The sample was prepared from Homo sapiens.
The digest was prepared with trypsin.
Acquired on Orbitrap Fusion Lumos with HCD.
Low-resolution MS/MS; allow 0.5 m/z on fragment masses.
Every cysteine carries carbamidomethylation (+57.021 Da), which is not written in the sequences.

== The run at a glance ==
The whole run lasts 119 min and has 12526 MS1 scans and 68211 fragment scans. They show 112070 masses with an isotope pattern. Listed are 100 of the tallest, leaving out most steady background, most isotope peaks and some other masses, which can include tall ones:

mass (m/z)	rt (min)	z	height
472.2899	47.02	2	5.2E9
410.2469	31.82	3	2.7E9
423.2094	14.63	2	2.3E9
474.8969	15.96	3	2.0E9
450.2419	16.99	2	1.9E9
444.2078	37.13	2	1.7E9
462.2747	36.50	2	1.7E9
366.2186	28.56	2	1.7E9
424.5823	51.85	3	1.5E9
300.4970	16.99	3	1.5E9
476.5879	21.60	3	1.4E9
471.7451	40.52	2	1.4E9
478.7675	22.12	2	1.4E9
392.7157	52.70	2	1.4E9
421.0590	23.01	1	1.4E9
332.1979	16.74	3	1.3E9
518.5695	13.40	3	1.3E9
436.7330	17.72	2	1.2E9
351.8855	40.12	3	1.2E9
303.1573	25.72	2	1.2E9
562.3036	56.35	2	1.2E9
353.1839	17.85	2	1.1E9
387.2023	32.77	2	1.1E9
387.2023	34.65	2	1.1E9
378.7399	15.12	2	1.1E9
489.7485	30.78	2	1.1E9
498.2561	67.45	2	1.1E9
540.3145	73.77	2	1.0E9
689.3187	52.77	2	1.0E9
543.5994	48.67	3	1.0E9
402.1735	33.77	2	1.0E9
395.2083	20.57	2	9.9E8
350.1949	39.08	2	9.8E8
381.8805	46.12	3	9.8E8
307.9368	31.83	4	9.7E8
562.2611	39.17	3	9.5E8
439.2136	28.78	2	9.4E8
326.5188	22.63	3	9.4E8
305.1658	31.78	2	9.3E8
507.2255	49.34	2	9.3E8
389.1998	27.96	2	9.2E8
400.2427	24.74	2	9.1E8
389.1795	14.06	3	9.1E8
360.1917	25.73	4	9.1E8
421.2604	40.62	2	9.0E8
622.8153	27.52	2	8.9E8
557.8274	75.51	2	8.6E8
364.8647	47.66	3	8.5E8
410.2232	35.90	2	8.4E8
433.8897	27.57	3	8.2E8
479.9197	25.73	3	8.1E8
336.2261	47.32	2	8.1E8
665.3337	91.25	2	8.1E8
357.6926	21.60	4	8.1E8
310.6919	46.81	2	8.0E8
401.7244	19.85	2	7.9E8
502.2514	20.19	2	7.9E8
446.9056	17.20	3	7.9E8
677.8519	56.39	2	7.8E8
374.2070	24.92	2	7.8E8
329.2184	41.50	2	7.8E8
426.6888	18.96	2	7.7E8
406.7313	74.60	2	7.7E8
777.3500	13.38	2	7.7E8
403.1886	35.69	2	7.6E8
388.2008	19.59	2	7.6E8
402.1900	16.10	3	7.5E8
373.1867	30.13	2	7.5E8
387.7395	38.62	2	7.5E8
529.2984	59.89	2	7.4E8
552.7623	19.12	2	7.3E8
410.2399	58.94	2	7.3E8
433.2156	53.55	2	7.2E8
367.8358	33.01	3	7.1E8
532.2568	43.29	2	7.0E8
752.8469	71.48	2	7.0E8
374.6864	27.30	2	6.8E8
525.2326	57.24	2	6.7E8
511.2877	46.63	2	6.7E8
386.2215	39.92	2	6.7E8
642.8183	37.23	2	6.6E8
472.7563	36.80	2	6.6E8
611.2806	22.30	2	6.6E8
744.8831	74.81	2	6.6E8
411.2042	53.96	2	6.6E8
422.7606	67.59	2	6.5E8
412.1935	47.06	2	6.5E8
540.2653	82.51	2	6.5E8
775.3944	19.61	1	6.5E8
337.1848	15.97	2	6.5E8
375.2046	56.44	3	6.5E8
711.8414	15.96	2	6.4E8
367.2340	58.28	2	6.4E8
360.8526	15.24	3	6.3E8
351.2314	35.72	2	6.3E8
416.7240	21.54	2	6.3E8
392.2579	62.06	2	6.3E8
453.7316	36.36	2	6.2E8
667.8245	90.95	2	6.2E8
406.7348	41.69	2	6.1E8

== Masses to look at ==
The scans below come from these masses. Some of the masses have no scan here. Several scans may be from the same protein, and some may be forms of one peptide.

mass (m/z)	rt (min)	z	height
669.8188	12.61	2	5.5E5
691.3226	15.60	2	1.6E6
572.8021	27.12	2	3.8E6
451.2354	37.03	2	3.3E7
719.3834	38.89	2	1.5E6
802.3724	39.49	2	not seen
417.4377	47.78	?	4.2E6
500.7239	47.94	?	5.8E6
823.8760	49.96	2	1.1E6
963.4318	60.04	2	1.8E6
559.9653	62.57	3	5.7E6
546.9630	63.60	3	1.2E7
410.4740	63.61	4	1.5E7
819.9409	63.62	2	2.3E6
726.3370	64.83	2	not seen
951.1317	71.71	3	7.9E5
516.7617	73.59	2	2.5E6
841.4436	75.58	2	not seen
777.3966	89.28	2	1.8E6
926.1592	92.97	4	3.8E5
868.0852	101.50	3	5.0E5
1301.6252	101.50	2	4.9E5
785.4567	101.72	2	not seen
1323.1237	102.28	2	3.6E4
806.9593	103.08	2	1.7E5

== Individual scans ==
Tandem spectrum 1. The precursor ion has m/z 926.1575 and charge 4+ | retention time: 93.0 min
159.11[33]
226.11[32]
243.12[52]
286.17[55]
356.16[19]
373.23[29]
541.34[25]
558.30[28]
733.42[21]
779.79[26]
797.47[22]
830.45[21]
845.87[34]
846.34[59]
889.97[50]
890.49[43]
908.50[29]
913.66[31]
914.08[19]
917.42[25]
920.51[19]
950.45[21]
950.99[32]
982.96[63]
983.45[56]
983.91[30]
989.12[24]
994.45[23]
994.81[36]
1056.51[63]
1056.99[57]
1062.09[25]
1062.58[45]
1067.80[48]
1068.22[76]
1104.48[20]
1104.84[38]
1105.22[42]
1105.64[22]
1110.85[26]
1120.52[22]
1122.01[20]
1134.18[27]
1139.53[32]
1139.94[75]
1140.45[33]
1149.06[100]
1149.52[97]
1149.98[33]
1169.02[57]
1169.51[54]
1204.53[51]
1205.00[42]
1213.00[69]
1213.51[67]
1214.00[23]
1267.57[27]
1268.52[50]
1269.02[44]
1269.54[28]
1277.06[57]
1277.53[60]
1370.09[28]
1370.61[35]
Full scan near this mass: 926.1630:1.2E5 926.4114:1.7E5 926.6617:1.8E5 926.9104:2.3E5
Likeliest peptide: unassigned

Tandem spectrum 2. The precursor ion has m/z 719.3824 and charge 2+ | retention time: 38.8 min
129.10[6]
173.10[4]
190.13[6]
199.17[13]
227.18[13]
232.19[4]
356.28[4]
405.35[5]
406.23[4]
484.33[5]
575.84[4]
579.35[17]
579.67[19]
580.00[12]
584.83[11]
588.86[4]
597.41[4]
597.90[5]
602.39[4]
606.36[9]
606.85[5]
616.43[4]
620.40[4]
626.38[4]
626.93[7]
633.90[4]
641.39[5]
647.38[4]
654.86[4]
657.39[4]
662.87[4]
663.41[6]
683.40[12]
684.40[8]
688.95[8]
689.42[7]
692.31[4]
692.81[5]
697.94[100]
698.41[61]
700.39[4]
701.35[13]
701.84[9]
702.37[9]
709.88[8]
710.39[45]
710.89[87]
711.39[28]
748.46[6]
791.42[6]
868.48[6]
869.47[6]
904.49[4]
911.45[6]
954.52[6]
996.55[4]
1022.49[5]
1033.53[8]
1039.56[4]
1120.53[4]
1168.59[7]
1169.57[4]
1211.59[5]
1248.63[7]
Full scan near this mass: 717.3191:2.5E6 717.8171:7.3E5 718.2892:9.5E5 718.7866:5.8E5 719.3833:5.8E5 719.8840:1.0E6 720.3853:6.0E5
Likeliest peptide: unknown

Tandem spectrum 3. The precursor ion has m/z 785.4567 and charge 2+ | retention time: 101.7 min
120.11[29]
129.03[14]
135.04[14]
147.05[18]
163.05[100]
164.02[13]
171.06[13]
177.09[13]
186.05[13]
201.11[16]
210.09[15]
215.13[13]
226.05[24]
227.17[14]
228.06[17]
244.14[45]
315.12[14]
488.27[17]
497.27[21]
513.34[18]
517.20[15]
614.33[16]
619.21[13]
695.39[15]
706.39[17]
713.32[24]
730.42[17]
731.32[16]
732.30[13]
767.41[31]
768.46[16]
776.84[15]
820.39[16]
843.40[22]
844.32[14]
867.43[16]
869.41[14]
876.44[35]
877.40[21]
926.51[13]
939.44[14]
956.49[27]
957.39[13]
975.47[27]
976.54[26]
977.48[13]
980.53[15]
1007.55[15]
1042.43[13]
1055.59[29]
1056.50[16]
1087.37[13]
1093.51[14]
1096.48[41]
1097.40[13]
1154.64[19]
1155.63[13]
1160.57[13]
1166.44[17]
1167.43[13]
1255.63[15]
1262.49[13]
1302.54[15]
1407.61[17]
Likeliest peptide: ATAATVVLQAMGLVPK, 99%
Identified fragments:
- 147.05: y1
- 244.14: y2
- 513.34: y5
- 843.40: y8
- 956.49: y9
- 1055.59: y10
- 1154.64: y11
- 1255.63: y12
- 315.12: b4
- 614.33: b7
- 926.51: b10
- 129.03: y1-H2O
- 226.05: b3-H2O
- 497.27: b6-H2O
- 1096.48: b12-H2O
- 844.32: y8 iso1
- 957.39: y9 iso1
- 1056.50: y10 iso1
- 1097.40: b12-H2O iso1
- 1155.63: y11 iso1

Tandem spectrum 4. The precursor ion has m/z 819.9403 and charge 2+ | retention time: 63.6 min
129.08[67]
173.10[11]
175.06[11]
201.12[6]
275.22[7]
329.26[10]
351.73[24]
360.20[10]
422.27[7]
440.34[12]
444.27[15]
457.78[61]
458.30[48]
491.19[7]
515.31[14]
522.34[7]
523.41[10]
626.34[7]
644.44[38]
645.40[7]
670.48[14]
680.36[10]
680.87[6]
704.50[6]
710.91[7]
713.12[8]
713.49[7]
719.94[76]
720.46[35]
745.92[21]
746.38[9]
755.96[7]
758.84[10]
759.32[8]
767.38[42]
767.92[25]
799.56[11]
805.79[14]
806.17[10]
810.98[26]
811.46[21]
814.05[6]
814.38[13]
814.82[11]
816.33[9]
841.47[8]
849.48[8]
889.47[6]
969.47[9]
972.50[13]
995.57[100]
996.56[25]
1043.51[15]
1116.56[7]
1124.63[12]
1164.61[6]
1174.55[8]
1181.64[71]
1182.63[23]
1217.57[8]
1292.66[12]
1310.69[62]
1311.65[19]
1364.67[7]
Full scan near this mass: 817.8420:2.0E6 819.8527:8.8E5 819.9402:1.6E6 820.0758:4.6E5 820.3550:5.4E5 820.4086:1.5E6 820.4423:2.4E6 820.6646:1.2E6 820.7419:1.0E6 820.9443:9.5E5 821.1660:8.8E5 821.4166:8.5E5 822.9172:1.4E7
Likeliest peptide: SLKEGEPVEFTFKK, 99%
Identified fragments:
- 275.22: y2
- 422.27: y3
- 523.41: y4
- 670.48: y5
- 799.56: y6
- 995.57: y8
- 1124.63: y9
- 1181.64: y10
- 1310.69: y11
- 719.94: y12++
- 201.12: b2
- 329.26: b3
- 458.30: b4
- 515.31: b5
- 644.44: b6
- 969.47: b9
- 1116.56: b10
- 1217.57: b11
- 1364.67: b12
- 129.08: y1-H2O
- 1164.61: y10-NH3
- 1292.66: y11-H2O
- 710.91: y12-H2O++
- 440.34: b4-H2O
- 626.34: b6-H2O
- 173.10: a2
- 713.49: a7
- 810.98: precursor-H2O++
- 645.40: b6 iso1
- 996.56: y8 iso1
- 1182.63: y10 iso1
- 1311.65: y11 iso1

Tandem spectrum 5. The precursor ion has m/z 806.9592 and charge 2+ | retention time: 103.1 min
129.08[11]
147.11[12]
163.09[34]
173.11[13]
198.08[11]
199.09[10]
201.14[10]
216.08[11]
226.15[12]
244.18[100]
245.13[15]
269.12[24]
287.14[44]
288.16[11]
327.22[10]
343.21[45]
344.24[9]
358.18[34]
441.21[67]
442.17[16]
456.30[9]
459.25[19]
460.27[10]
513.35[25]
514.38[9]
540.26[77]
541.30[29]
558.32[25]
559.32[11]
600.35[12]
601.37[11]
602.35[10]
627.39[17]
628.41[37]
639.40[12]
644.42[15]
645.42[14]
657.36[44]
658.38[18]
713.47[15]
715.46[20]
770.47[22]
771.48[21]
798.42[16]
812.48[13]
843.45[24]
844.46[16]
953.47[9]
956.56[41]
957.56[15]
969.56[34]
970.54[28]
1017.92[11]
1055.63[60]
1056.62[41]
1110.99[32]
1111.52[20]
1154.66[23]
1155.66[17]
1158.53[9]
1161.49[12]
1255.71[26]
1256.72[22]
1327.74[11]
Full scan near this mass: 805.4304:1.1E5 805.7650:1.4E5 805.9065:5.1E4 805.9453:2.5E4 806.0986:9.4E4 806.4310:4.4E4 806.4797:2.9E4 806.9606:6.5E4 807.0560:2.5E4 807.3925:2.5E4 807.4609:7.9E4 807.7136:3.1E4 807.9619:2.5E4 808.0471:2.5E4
Relative to scan 3, this peptide measures about 43.01 Da heavier. The peaks in common include scan 3's y1, y2, y5, y8, y9, y10, y11 and y12. Moved by the same mass: that scan's b4 to 358.18, b7 to 657.36, b10 to 969.56.
Likeliest peptide: (carb)-ATAATVVLQAMGLVPK, 80%
Identified fragments:
- 147.11: y1
- 244.18: y2
- 343.21: y3
- 456.30: y4
- 513.35: y5
- 644.42: y6
- 715.46: y7
- 843.45: y8
- 956.56: y9
- 1055.63: y10
- 1154.66: y11
- 1255.71: y12
- 628.41: y12++
- 216.08: b2
- 287.14: b3
- 358.18: b4
- 459.25: b5
- 558.32: b6
- 657.36: b7
- 770.47: b8
- 969.56: b10
- 129.08: y1-H2O
- 226.15: y2-H2O
- 627.39: y6-NH3
- 198.08: b2-H2O
- 269.12: b3-H2O
- 441.21: b5-H2O
- 540.26: b6-H2O
- 639.40: b7-H2O
- 442.17: b5-H2O iso1
- 514.38: y5 iso1
- 541.30: b6-H2O iso1
- 559.32: b6 iso1
- 658.38: b7 iso1
- 844.46: y8 iso1
- 957.56: y9 iso1
- 1056.62: y10 iso1
- 1155.66: y11 iso1
- 1256.72: y12 iso1

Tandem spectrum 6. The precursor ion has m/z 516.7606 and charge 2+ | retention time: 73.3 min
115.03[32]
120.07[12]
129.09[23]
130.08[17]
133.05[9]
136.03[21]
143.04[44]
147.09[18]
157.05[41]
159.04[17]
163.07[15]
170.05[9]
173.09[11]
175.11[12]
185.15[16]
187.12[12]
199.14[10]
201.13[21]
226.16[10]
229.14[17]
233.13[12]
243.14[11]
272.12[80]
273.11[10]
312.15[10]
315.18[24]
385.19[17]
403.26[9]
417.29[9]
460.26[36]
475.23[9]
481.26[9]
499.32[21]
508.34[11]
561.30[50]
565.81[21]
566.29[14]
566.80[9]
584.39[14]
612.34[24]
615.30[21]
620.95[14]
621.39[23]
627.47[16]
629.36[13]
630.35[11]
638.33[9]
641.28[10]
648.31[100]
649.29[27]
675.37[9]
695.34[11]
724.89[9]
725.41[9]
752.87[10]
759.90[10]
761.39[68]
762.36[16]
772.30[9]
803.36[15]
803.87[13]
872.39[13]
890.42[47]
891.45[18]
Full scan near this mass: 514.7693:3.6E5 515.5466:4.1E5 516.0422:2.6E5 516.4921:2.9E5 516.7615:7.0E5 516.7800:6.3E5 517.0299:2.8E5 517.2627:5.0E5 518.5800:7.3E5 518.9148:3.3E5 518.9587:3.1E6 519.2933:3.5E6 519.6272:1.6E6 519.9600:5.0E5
Likeliest peptide: (carb)-VELSTGMPR, 90%
Identified fragments:
- 175.11: y1
- 403.26: y3
- 460.26: y4
- 561.30: y5
- 648.31: y6
- 761.39: y7
- 890.42: y8
- 143.04: b1
- 385.19: b3
- 157.05: y1-H2O
- 872.39: y8-H2O
- 612.34: b6-H2O
- 115.03: a1
- 272.12: y2 or b2
- 649.29: y6 iso1
- 762.36: y7 iso1
- 891.45: y8 iso1

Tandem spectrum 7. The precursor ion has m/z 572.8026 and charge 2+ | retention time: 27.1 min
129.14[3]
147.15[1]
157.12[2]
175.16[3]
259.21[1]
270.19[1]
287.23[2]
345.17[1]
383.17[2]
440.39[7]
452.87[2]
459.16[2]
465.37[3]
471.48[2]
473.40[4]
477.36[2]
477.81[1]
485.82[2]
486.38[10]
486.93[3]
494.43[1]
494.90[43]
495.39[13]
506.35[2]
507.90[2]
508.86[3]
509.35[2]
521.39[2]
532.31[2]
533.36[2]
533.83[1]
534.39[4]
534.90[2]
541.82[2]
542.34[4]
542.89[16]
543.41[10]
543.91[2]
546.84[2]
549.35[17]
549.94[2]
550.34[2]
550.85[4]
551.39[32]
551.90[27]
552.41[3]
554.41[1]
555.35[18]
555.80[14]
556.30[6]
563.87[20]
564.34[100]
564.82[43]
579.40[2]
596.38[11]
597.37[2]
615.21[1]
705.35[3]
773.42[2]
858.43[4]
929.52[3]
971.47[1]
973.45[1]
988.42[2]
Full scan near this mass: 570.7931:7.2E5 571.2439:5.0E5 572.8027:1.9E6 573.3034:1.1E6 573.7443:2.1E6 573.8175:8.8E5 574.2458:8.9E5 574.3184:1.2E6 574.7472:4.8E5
Likeliest peptide: (carb)-SRFDRPPAR, 55%
Identified fragments:
- 175.16: y1
- 440.39: y4
- 596.38: y5
- 858.43: y7
- 549.35: b4
- 705.35: b5
- 485.82: b8++
- 157.12: y1-H2O
- 532.31: b4-NH3
- 563.87: precursor-H2O++
- 597.37: y5 iso1

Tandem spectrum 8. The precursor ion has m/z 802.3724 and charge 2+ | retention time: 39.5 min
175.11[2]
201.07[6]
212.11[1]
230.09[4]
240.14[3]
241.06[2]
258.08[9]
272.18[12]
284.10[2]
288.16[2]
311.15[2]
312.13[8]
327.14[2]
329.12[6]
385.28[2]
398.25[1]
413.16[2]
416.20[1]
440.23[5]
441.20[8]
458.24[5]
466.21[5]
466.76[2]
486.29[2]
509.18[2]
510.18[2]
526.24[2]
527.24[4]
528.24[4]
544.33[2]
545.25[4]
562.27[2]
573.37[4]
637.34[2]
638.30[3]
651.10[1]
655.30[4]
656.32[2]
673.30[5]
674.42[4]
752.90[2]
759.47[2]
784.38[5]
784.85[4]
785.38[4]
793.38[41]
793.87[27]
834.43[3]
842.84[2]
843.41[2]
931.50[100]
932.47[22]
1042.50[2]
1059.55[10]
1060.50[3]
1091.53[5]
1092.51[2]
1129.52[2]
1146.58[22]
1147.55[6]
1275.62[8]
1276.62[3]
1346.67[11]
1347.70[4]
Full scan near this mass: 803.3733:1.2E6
Likeliest peptide: QEAESQPCTSTLPR, 99%
Identified fragments:
- 175.11: y1
- 272.18: y2
- 385.28: y3
- 486.29: y4
- 573.37: y5
- 674.42: y6
- 834.43: y7
- 931.50: y8
- 466.21: y8++
- 1059.55: y9
- 1146.58: y10
- 1275.62: y11
- 638.30: y11++
- 1346.67: y12
- 258.08: b2
- 329.12: b3
- 458.24: b4
- 545.25: b5
- 673.30: b6
- 1042.50: y9-NH3
- 1129.52: y10-NH3
- 240.14: b2-H2O
- 311.15: b3-H2O
- 312.13: b3-NH3
- 440.23: b4-H2O
- 441.20: b4-NH3
- 527.24: b5-H2O
- 655.30: b6-H2O
- 230.09: a2
- 793.38: precursor-H2O++
- 932.47: y8 iso1
- 1060.50: y9 iso1
- 1147.55: y10 iso1
- 1276.62: y11 iso1
- 1347.70: y12 iso1

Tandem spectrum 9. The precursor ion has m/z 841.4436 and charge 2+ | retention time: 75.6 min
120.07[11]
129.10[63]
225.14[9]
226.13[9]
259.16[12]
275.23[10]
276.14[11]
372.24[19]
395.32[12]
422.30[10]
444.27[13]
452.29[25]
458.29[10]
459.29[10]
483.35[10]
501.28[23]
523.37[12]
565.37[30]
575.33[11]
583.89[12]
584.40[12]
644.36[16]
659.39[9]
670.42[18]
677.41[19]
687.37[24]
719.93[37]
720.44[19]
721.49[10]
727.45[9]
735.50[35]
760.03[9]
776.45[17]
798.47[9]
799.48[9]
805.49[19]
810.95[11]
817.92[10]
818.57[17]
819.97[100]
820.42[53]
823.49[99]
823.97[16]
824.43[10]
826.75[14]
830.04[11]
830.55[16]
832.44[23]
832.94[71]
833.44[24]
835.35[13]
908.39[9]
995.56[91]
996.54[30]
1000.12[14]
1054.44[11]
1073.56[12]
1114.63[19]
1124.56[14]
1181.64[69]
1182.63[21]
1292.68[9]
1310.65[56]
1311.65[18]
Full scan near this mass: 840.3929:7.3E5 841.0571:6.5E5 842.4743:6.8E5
Compared with scan 4, this peptide measures about 43.01 Da heavier. Recurring here: scan 4's y4, y5, y6, y8, y9, y10, y11 and y12++. Shifted by that mass: scan 4's b3 to 372.24, b4 to 501.28, b6 to 687.37.
Likeliest peptide: (carb)-SLKEGEPVEFTFKK, 85%
Identified fragments:
- 275.23: y2
- 422.30: y3
- 523.37: y4
- 670.42: y5
- 799.48: y6
- 995.56: y8
- 1124.56: y9
- 1181.64: y10
- 1310.65: y11
- 719.93: y12++
- 776.45: y13++
- 372.24: b3
- 501.28: b4
- 687.37: b6
- 129.10: y1-H2O
- 1292.68: y11-H2O
- 226.13: b2-H2O
- 483.35: b4-H2O
- 659.39: a6
- 832.94: precursor-H2O++
- 120.07: Imm-F
- 996.54: y8 iso1
- 1182.63: y10 iso1
- 1311.65: y11 iso1

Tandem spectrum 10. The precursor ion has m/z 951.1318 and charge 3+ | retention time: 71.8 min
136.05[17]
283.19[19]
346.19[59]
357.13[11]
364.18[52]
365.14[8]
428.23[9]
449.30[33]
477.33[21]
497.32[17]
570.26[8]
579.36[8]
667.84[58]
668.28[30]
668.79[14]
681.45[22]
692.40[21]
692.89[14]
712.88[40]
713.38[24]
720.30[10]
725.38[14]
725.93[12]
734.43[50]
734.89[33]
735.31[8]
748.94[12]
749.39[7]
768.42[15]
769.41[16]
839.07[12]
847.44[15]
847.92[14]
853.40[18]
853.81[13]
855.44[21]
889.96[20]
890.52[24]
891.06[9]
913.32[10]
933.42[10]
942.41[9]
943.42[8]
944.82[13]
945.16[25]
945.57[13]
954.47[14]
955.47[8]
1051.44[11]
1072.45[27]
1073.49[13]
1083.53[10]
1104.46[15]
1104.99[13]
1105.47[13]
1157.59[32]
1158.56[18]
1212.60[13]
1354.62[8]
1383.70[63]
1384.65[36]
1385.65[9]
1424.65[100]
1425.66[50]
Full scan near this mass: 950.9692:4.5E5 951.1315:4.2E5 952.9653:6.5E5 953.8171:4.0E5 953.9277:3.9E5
Likeliest peptide: unidentified

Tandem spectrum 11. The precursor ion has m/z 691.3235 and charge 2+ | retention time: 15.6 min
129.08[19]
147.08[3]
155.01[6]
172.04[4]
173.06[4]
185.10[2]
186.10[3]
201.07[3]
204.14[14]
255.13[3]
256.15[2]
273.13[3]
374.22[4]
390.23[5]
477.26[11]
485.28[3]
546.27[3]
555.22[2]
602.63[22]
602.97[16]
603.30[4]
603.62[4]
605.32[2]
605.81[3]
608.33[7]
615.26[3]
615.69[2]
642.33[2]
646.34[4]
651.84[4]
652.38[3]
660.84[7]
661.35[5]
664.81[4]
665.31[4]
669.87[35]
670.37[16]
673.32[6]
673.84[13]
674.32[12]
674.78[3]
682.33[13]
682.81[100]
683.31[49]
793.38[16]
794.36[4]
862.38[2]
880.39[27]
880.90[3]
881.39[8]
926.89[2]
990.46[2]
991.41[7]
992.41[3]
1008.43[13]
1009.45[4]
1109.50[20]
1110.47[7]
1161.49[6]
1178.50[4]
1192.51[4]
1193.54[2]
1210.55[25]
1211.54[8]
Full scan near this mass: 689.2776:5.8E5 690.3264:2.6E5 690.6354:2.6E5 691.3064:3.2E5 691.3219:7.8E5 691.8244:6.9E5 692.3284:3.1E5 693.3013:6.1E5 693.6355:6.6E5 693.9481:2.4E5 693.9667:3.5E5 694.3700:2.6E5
Likeliest peptide: (carb)-KTTQSGQMSGEGK, 80%; or K(carb)TTQSGQMSGEGK, 5%
Identified fragments, taking the likeliest candidate:
- 147.08: y1
- 204.14: y2
- 390.23: y4
- 477.26: y5
- 608.33: y6
- 793.38: y8
- 880.39: y9
- 1008.43: y10
- 1109.50: y11
- 555.22: y11++
- 1210.55: y12
- 605.81: y12++
- 172.04: b1
- 273.13: b2
- 374.22: b3
- 646.34: b6
- 992.41: b9
- 1178.50: b11
- 129.08: y1-H2O
- 186.10: y2-H2O
- 862.38: y9-H2O
- 990.46: y10-H2O
- 991.41: y10-NH3
- 1192.51: y12-H2O
- 255.13: b2-H2O
- 485.28: b4-NH3
- 1161.49: b11-NH3
- 682.81: precursor-H2O++
- 794.36: y8 iso1
- 1009.45: y10 iso1
- 1110.47: y11 iso1
- 1211.54: y12 iso1

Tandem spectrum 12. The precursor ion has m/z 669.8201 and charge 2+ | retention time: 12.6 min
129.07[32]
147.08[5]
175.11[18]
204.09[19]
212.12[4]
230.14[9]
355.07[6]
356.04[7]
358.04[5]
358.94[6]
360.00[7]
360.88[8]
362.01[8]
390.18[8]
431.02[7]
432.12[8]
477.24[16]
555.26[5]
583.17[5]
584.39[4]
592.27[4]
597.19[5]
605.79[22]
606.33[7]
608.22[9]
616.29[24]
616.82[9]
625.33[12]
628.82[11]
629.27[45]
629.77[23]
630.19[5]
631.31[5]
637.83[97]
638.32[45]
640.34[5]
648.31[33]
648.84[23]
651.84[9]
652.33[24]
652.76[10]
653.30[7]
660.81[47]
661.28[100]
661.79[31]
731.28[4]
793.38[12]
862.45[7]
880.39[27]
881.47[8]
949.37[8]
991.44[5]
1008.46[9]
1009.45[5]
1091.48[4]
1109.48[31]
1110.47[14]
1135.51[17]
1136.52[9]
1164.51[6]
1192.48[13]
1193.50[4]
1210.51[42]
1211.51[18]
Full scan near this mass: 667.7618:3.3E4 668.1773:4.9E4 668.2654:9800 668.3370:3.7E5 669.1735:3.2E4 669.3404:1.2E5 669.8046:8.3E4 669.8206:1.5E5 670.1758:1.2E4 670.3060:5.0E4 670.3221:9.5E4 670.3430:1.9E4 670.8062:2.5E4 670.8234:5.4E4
Likeliest peptide: KTTQSGQMSGEGK, 99%
Identified fragments:
- 147.08: y1
- 204.09: y2
- 390.18: y4
- 477.24: y5
- 608.22: y6
- 793.38: y8
- 880.39: y9
- 1008.46: y10
- 1109.48: y11
- 555.26: y11++
- 1210.51: y12
- 605.79: y12++
- 230.14: b2
- 731.28: b7
- 949.37: b9
- 1135.51: b11
- 1192.48: b12
- 129.07: y1-H2O
- 991.44: y10-NH3
- 1091.48: y11-H2O
- 212.12: b2-H2O
- 1164.51: a12
- 661.28: precursor-H2O++
- 881.47: y9 iso1
- 1009.45: y10 iso1
- 1110.47: y11 iso1
- 1136.52: b11 iso1
- 1211.51: y12 iso1

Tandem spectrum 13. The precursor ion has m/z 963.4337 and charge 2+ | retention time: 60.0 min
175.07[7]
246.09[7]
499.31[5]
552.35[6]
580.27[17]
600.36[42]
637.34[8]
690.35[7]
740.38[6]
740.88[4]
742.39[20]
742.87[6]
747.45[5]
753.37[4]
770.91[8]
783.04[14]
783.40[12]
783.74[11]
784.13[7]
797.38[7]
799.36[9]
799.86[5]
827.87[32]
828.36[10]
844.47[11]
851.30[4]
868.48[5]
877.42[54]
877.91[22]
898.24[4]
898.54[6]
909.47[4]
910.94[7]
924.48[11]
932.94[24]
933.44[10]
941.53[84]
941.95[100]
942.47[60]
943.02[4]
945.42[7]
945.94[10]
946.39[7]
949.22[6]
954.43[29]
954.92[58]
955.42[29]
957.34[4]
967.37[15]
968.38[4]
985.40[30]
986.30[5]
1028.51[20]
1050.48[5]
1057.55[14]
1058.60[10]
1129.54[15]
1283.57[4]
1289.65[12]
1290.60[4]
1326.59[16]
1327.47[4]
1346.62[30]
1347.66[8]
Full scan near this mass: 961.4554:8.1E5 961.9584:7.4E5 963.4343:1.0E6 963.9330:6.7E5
Likeliest peptide: (carb)-EVGGGHGCTSPPFPQEAR, 85%
Identified fragments:
- 175.07: y1
- 246.09: y2
- 600.36: y5
- 747.45: y6
- 844.47: y7
- 941.53: y8
- 1028.51: y9
- 1129.54: y10
- 1289.65: y11
- 1346.62: y12
- 742.39: y13++
- 770.91: y14++
- 799.36: y15++
- 827.87: y16++
- 877.42: y17++
- 580.27: b6
- 637.34: b7
- 797.38: b8
- 898.54: b9
- 985.40: b10
- 1326.59: b13
- 924.48: y8-NH3
- 868.48: y17-H2O++
- 967.37: b10-H2O
- 552.35: a6
- 957.34: a10
- 954.92: precursor-H2O++
- 968.38: b10-H2O iso1
- 986.30: b10 iso1
- 1290.60: y11 iso1
- 1327.47: b13 iso1
- 1347.66: y12 iso1

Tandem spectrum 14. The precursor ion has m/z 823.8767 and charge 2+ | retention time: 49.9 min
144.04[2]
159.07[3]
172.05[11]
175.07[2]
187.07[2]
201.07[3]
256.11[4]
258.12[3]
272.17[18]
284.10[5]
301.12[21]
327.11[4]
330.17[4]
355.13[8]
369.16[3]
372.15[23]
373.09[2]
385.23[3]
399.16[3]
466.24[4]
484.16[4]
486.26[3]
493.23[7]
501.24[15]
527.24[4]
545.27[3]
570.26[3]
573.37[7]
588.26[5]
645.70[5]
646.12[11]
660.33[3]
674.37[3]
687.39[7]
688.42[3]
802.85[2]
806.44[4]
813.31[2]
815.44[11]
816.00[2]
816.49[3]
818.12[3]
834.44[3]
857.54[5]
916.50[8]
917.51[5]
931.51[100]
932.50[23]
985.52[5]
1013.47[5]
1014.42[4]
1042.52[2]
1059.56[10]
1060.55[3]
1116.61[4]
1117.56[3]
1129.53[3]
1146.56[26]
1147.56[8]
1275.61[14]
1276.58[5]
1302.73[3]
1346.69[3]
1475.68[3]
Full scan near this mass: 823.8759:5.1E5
Relative to scan 8, the neutral mass is about 43.01 Da heavier. Recurring here: that scan's y6, y7, y8, y8++, y9, y10, y11 and y12. Moved by the same mass: that scan's b2 to 301.12, b3 to 372.15, b4 to 501.24, b5 to 588.26.
Likeliest peptide: (carb)-QEAESQPCTSTLPR, 90%
Identified fragments:
- 175.07: y1
- 272.17: y2
- 385.23: y3
- 486.26: y4
- 573.37: y5
- 674.37: y6
- 834.44: y7
- 931.51: y8
- 466.24: y8++
- 1059.56: y9
- 1146.56: y10
- 1275.61: y11
- 1346.69: y12
- 1475.68: y13
- 172.05: b1
- 301.12: b2
- 372.15: b3
- 501.24: b4
- 588.26: b5
- 813.31: b7
- 1042.52: y9-NH3
- 1129.53: y10-NH3
- 284.10: b2-NH3
- 355.13: b3-NH3
- 484.16: b4-NH3
- 570.26: b5-H2O
- 144.04: a1
- 373.09: b3 iso1
- 932.50: y8 iso1
- 1060.55: y9 iso1
- 1147.56: y10 iso1
- 1276.58: y11 iso1

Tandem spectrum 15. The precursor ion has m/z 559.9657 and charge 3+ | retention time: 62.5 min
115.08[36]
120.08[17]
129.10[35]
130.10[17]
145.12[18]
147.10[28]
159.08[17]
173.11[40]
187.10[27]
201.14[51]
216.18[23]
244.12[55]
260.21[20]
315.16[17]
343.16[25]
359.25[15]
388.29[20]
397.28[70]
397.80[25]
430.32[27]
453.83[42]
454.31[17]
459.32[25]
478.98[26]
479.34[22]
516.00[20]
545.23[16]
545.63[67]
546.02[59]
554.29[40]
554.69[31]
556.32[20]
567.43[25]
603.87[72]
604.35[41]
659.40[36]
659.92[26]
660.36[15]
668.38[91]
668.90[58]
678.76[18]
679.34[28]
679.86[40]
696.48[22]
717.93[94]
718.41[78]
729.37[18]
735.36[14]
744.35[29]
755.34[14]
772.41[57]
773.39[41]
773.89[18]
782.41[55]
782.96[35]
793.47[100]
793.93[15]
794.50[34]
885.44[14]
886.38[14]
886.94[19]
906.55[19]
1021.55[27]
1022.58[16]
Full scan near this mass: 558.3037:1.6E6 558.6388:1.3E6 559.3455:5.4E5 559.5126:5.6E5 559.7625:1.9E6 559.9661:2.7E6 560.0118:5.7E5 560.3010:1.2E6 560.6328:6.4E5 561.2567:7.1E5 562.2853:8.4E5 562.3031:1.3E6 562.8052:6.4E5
Likeliest peptide: (carb)-AEVEGKDLPEHAVLK, 80%
Identified fragments:
- 147.10: y1
- 260.21: y2
- 359.25: y3
- 430.32: y4
- 567.43: y5
- 696.48: y6
- 793.47: y7
- 397.28: y7++
- 906.55: y8
- 453.83: y8++
- 1021.55: y9
- 603.87: y11++
- 668.38: y12++
- 717.93: y13++
- 479.34: y13+++
- 782.41: y14++
- 115.08: b1
- 244.12: b2
- 343.16: b3
- 772.41: b7
- 885.44: b8
- 556.32: b10++
- 129.10: y1-H2O
- 679.34: y6-NH3
- 315.16: a3
- 554.29: precursor-H2O+++
- 1022.58: y9 iso1

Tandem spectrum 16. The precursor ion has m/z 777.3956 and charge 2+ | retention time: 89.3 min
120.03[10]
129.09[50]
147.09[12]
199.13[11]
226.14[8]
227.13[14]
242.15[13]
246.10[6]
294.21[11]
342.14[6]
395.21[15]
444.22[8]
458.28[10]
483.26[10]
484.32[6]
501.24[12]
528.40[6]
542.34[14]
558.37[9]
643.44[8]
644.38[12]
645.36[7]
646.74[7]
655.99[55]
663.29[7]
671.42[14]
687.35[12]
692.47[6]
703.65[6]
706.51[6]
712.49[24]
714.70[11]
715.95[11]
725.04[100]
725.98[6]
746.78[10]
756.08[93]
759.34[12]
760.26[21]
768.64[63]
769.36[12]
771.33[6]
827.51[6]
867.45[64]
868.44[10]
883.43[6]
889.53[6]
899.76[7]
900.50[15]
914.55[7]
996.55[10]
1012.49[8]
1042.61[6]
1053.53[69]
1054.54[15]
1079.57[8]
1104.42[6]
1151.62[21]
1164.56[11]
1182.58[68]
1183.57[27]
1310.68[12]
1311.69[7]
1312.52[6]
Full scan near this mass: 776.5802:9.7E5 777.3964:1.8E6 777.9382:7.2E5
Compared with scan 9, the neutral mass is about 128.10 Da lighter. The peaks in common include scan 9's b4 and b6. Shifted by that mass: that scan's y2 to 147.09 (y1 here), y3 to 294.21 (y2 here), y4 to 395.21 (y3 here), y5 to 542.34 (y4 here), y6 to 671.42 (y5 here).
Likeliest peptide: (carb)-SLKEGEPVEFTFK, 85%
Identified fragments:
- 147.09: y1
- 294.21: y2
- 395.21: y3
- 542.34: y4
- 671.42: y5
- 867.45: y7
- 996.55: y8
- 1053.53: y9
- 1182.58: y10
- 1310.68: y11
- 655.99: y11++
- 712.49: y12++
- 501.24: b4
- 558.37: b5
- 687.35: b6
- 883.43: b8
- 1012.49: b9
- 129.09: y1-H2O
- 1164.56: y10-H2O
- 226.14: b2-H2O
- 227.13: b2-NH3
- 483.26: b4-H2O
- 768.64: precursor-H2O++
- 769.36: precursor-NH3++
- 120.03: Imm-F
- 868.44: y7 iso1
- 1054.54: y9 iso1
- 1183.57: y10 iso1
- 1311.69: y11 iso1

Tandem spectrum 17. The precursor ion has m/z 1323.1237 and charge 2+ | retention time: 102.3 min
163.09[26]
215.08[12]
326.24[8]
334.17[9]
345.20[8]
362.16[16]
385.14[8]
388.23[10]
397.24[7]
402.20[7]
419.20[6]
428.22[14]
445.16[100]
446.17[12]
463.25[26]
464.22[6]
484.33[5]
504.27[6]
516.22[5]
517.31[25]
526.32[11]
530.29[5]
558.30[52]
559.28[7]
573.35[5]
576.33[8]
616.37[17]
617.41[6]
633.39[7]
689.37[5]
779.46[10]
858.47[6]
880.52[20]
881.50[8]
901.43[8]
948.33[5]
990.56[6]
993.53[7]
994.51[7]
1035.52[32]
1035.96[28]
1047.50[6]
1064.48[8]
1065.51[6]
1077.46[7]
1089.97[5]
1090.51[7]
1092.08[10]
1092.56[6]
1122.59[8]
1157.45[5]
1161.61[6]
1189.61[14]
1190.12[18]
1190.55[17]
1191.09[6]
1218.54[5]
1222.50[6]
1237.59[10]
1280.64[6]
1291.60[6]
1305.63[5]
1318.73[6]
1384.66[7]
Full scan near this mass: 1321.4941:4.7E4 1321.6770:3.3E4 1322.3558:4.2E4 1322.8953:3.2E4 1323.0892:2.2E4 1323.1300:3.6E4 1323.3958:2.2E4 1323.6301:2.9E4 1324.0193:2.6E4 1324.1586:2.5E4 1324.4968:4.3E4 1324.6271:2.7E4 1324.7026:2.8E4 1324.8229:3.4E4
Likeliest peptide: (carb)-GNFTLPEVAECFDEITYVELQK, 90%
Identified fragments:
- 388.23: y3
- 517.31: y4
- 616.37: y5
- 779.46: y6
- 880.52: y7
- 993.53: y8
- 1122.59: y9
- 1237.59: y10
- 1384.66: y11
- 1035.52: y17++
- 1092.08: y18++
- 215.08: b2
- 362.16: b3
- 463.25: b4
- 576.33: b5
- 901.43: b8
- 345.20: b3-NH3
- 445.16: b4-H2O
- 558.30: b5-H2O
- 334.17: a3
- 464.22: b4 iso1
- 617.41: y5 iso1
- 881.50: y7 iso1

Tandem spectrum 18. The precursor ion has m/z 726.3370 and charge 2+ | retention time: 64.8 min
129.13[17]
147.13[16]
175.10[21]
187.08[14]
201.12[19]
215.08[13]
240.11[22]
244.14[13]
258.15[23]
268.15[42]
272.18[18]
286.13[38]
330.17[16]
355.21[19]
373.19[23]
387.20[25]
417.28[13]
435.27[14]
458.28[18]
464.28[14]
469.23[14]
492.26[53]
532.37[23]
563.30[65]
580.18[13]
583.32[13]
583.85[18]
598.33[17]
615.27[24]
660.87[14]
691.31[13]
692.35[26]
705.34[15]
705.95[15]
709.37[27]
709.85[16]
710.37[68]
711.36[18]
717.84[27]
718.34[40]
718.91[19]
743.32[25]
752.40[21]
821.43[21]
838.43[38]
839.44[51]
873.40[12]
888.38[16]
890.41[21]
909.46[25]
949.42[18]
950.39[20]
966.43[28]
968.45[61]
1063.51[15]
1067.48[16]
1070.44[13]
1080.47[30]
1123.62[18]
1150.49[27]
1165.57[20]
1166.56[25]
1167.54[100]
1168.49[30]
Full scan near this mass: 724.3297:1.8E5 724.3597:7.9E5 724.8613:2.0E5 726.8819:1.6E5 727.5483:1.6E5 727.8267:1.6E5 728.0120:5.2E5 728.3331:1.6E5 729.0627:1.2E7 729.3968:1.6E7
Likeliest peptide: (carb)-GGGGGGSGGIGYPYPR, 30%
Identified fragments:
- 175.10: y1
- 435.27: y3
- 532.37: y4
- 752.40: y6
- 1123.62: y11
- 215.08: b3
- 417.28: y3-H2O
- 187.08: a3
- 244.14: a4
- 272.18: y2 or b4

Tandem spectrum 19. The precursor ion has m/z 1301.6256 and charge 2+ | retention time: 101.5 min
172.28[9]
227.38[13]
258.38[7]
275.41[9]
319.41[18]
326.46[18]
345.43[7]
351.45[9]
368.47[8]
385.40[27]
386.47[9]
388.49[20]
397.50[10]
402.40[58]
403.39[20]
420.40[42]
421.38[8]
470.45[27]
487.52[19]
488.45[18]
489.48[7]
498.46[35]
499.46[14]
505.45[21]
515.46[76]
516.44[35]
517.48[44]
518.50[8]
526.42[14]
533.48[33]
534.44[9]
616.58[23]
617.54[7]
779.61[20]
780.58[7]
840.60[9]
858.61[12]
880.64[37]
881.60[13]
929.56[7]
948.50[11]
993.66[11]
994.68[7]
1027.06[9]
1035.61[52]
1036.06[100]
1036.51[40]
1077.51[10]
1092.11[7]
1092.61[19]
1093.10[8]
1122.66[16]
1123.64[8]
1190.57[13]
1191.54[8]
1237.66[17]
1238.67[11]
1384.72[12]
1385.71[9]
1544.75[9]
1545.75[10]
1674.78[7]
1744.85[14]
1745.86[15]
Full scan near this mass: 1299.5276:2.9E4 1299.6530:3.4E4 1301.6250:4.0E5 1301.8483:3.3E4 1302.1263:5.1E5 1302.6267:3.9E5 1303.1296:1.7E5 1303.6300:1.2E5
Against scan 17, the neutral mass is about 43.00 Da lighter. Recurring here: scan 17's y4, y5, y6, y7, y8, y9, y17++ and y18++. Moved by the same mass: scan 17's b2 to 172.28, b3 to 319.41, b4 to 420.40, b5 to 533.48, b8 to 858.61.
Likeliest peptide: GNFTLPEVAECFDEITYVELQK, 99%
Identified fragments:
- 275.41: y2
- 388.49: y3
- 517.48: y4
- 616.58: y5
- 779.61: y6
- 880.64: y7
- 993.66: y8
- 1122.66: y9
- 1744.85: y14
- 1035.61: y17++
- 1092.11: y18++
- 172.28: b2
- 319.41: b3
- 420.40: b4
- 533.48: b5
- 858.61: b8
- 929.56: b9
- 258.38: y2-NH3
- 402.40: b4-H2O
- 515.46: b5-H2O
- 840.60: b8-H2O
- 505.45: a5
- 421.38: b4 iso1
- 516.44: b5-H2O iso1
- 518.50: y4 iso1
- 534.44: b5 iso1
- 617.54: y5 iso1
- 780.58: y6 iso1
- 881.60: y7 iso1
- 994.68: y8 iso1
- 1123.64: y9 iso1
- 1745.86: y14 iso1

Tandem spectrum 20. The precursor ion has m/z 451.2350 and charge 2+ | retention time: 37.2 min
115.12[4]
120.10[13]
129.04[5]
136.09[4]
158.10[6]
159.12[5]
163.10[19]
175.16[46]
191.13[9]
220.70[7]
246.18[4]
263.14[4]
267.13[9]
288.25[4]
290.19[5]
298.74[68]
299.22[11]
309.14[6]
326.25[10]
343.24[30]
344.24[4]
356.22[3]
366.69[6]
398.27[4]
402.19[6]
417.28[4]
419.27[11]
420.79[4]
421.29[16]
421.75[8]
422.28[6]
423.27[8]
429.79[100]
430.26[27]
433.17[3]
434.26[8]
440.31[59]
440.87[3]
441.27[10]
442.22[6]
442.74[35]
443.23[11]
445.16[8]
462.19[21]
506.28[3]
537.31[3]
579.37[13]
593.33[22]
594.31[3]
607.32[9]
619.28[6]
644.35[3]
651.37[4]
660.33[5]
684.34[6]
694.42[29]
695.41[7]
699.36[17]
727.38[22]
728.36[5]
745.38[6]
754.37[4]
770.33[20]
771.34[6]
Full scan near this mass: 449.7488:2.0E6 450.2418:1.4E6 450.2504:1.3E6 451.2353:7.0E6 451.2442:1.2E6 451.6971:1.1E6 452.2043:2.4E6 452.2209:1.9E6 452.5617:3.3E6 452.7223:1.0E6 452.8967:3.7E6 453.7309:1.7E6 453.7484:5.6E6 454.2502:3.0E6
Likeliest peptide: (carb)-FDRPPAR, 90%
Identified fragments:
- 175.16: y1
- 246.18: y2
- 343.24: y3
- 440.31: y4
- 220.70: y4++
- 298.74: y5++
- 191.13: b1
- 462.19: b3
- 727.38: b6
- 158.10: y1-NH3
- 326.25: y3-NH3
- 423.27: y4-NH3
- 579.37: y5-NH3
- 694.42: y6-NH3
- 445.16: b3-NH3
- 163.10: a1
- 434.26: a3
- 699.36: a6
- 120.10: Imm-F
- 695.41: y6-NH3 iso1
- 728.36: b6 iso1

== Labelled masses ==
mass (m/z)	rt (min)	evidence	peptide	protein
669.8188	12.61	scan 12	KTTQSGQMSGEGK	CPSF6
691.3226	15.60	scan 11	(carb)-KTTQSGQMSGEGK (site uncertain)	CPSF6
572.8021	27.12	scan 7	(carb)-SRFDRPPAR (uncertain)	SRSF7, if the peptide is right
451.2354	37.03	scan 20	(carb)-FDRPPAR	SRSF7
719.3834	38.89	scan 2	no label	-
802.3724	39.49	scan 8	QEAESQPCTSTLPR	LIN28B
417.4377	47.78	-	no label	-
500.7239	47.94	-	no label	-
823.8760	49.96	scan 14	(carb)-QEAESQPCTSTLPR	LIN28B
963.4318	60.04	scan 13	(carb)-EVGGGHGCTSPPFPQEAR	LIN28B
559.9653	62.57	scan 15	(carb)-AEVEGKDLPEHAVLK (uncertain)	HNRNPU, if the peptide is right
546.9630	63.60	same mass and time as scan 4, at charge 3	SLKEGEPVEFTFKK	LIN28B
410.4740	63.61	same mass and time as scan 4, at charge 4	SLKEGEPVEFTFKK	LIN28B
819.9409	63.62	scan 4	SLKEGEPVEFTFKK	LIN28B
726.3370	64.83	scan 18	(carb)-GGGGGGSGGIGYPYPR (only a guess)	HNRNPU, if the peptide is right
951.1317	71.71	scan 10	no label	-
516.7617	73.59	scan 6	(carb)-VELSTGMPR	SRSF7
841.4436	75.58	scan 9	(carb)-SLKEGEPVEFTFKK	LIN28B
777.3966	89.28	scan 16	(carb)-SLKEGEPVEFTFK	LIN28B
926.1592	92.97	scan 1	no label	-
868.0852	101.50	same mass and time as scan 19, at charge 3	GNFTLPEVAECFDEITYVELQK	HNRNPU
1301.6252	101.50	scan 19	GNFTLPEVAECFDEITYVELQK	HNRNPU
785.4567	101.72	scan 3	ATAATVVLQAMGLVPK	SON
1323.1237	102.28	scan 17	(carb)-GNFTLPEVAECFDEITYVELQK	HNRNPU
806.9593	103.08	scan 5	(carb)-ATAATVVLQAMGLVPK (uncertain)	SON, if the peptide is right

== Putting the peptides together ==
- Scans 4, 8, 9, 13, 14 and 16: 4 peptides of Protein lin-28 homolog B (LIN28B, Q6ZN17). These scans cover residues 76-89 and 180-211 of its 250 residues.
- Scans 6 and 20: 2 peptides of Serine/arginine-rich splicing factor 7 (SRSF7, Q16629). These scans cover residues 79-87 and 91-97 of its 238 residues. Scan 7 may belong here too.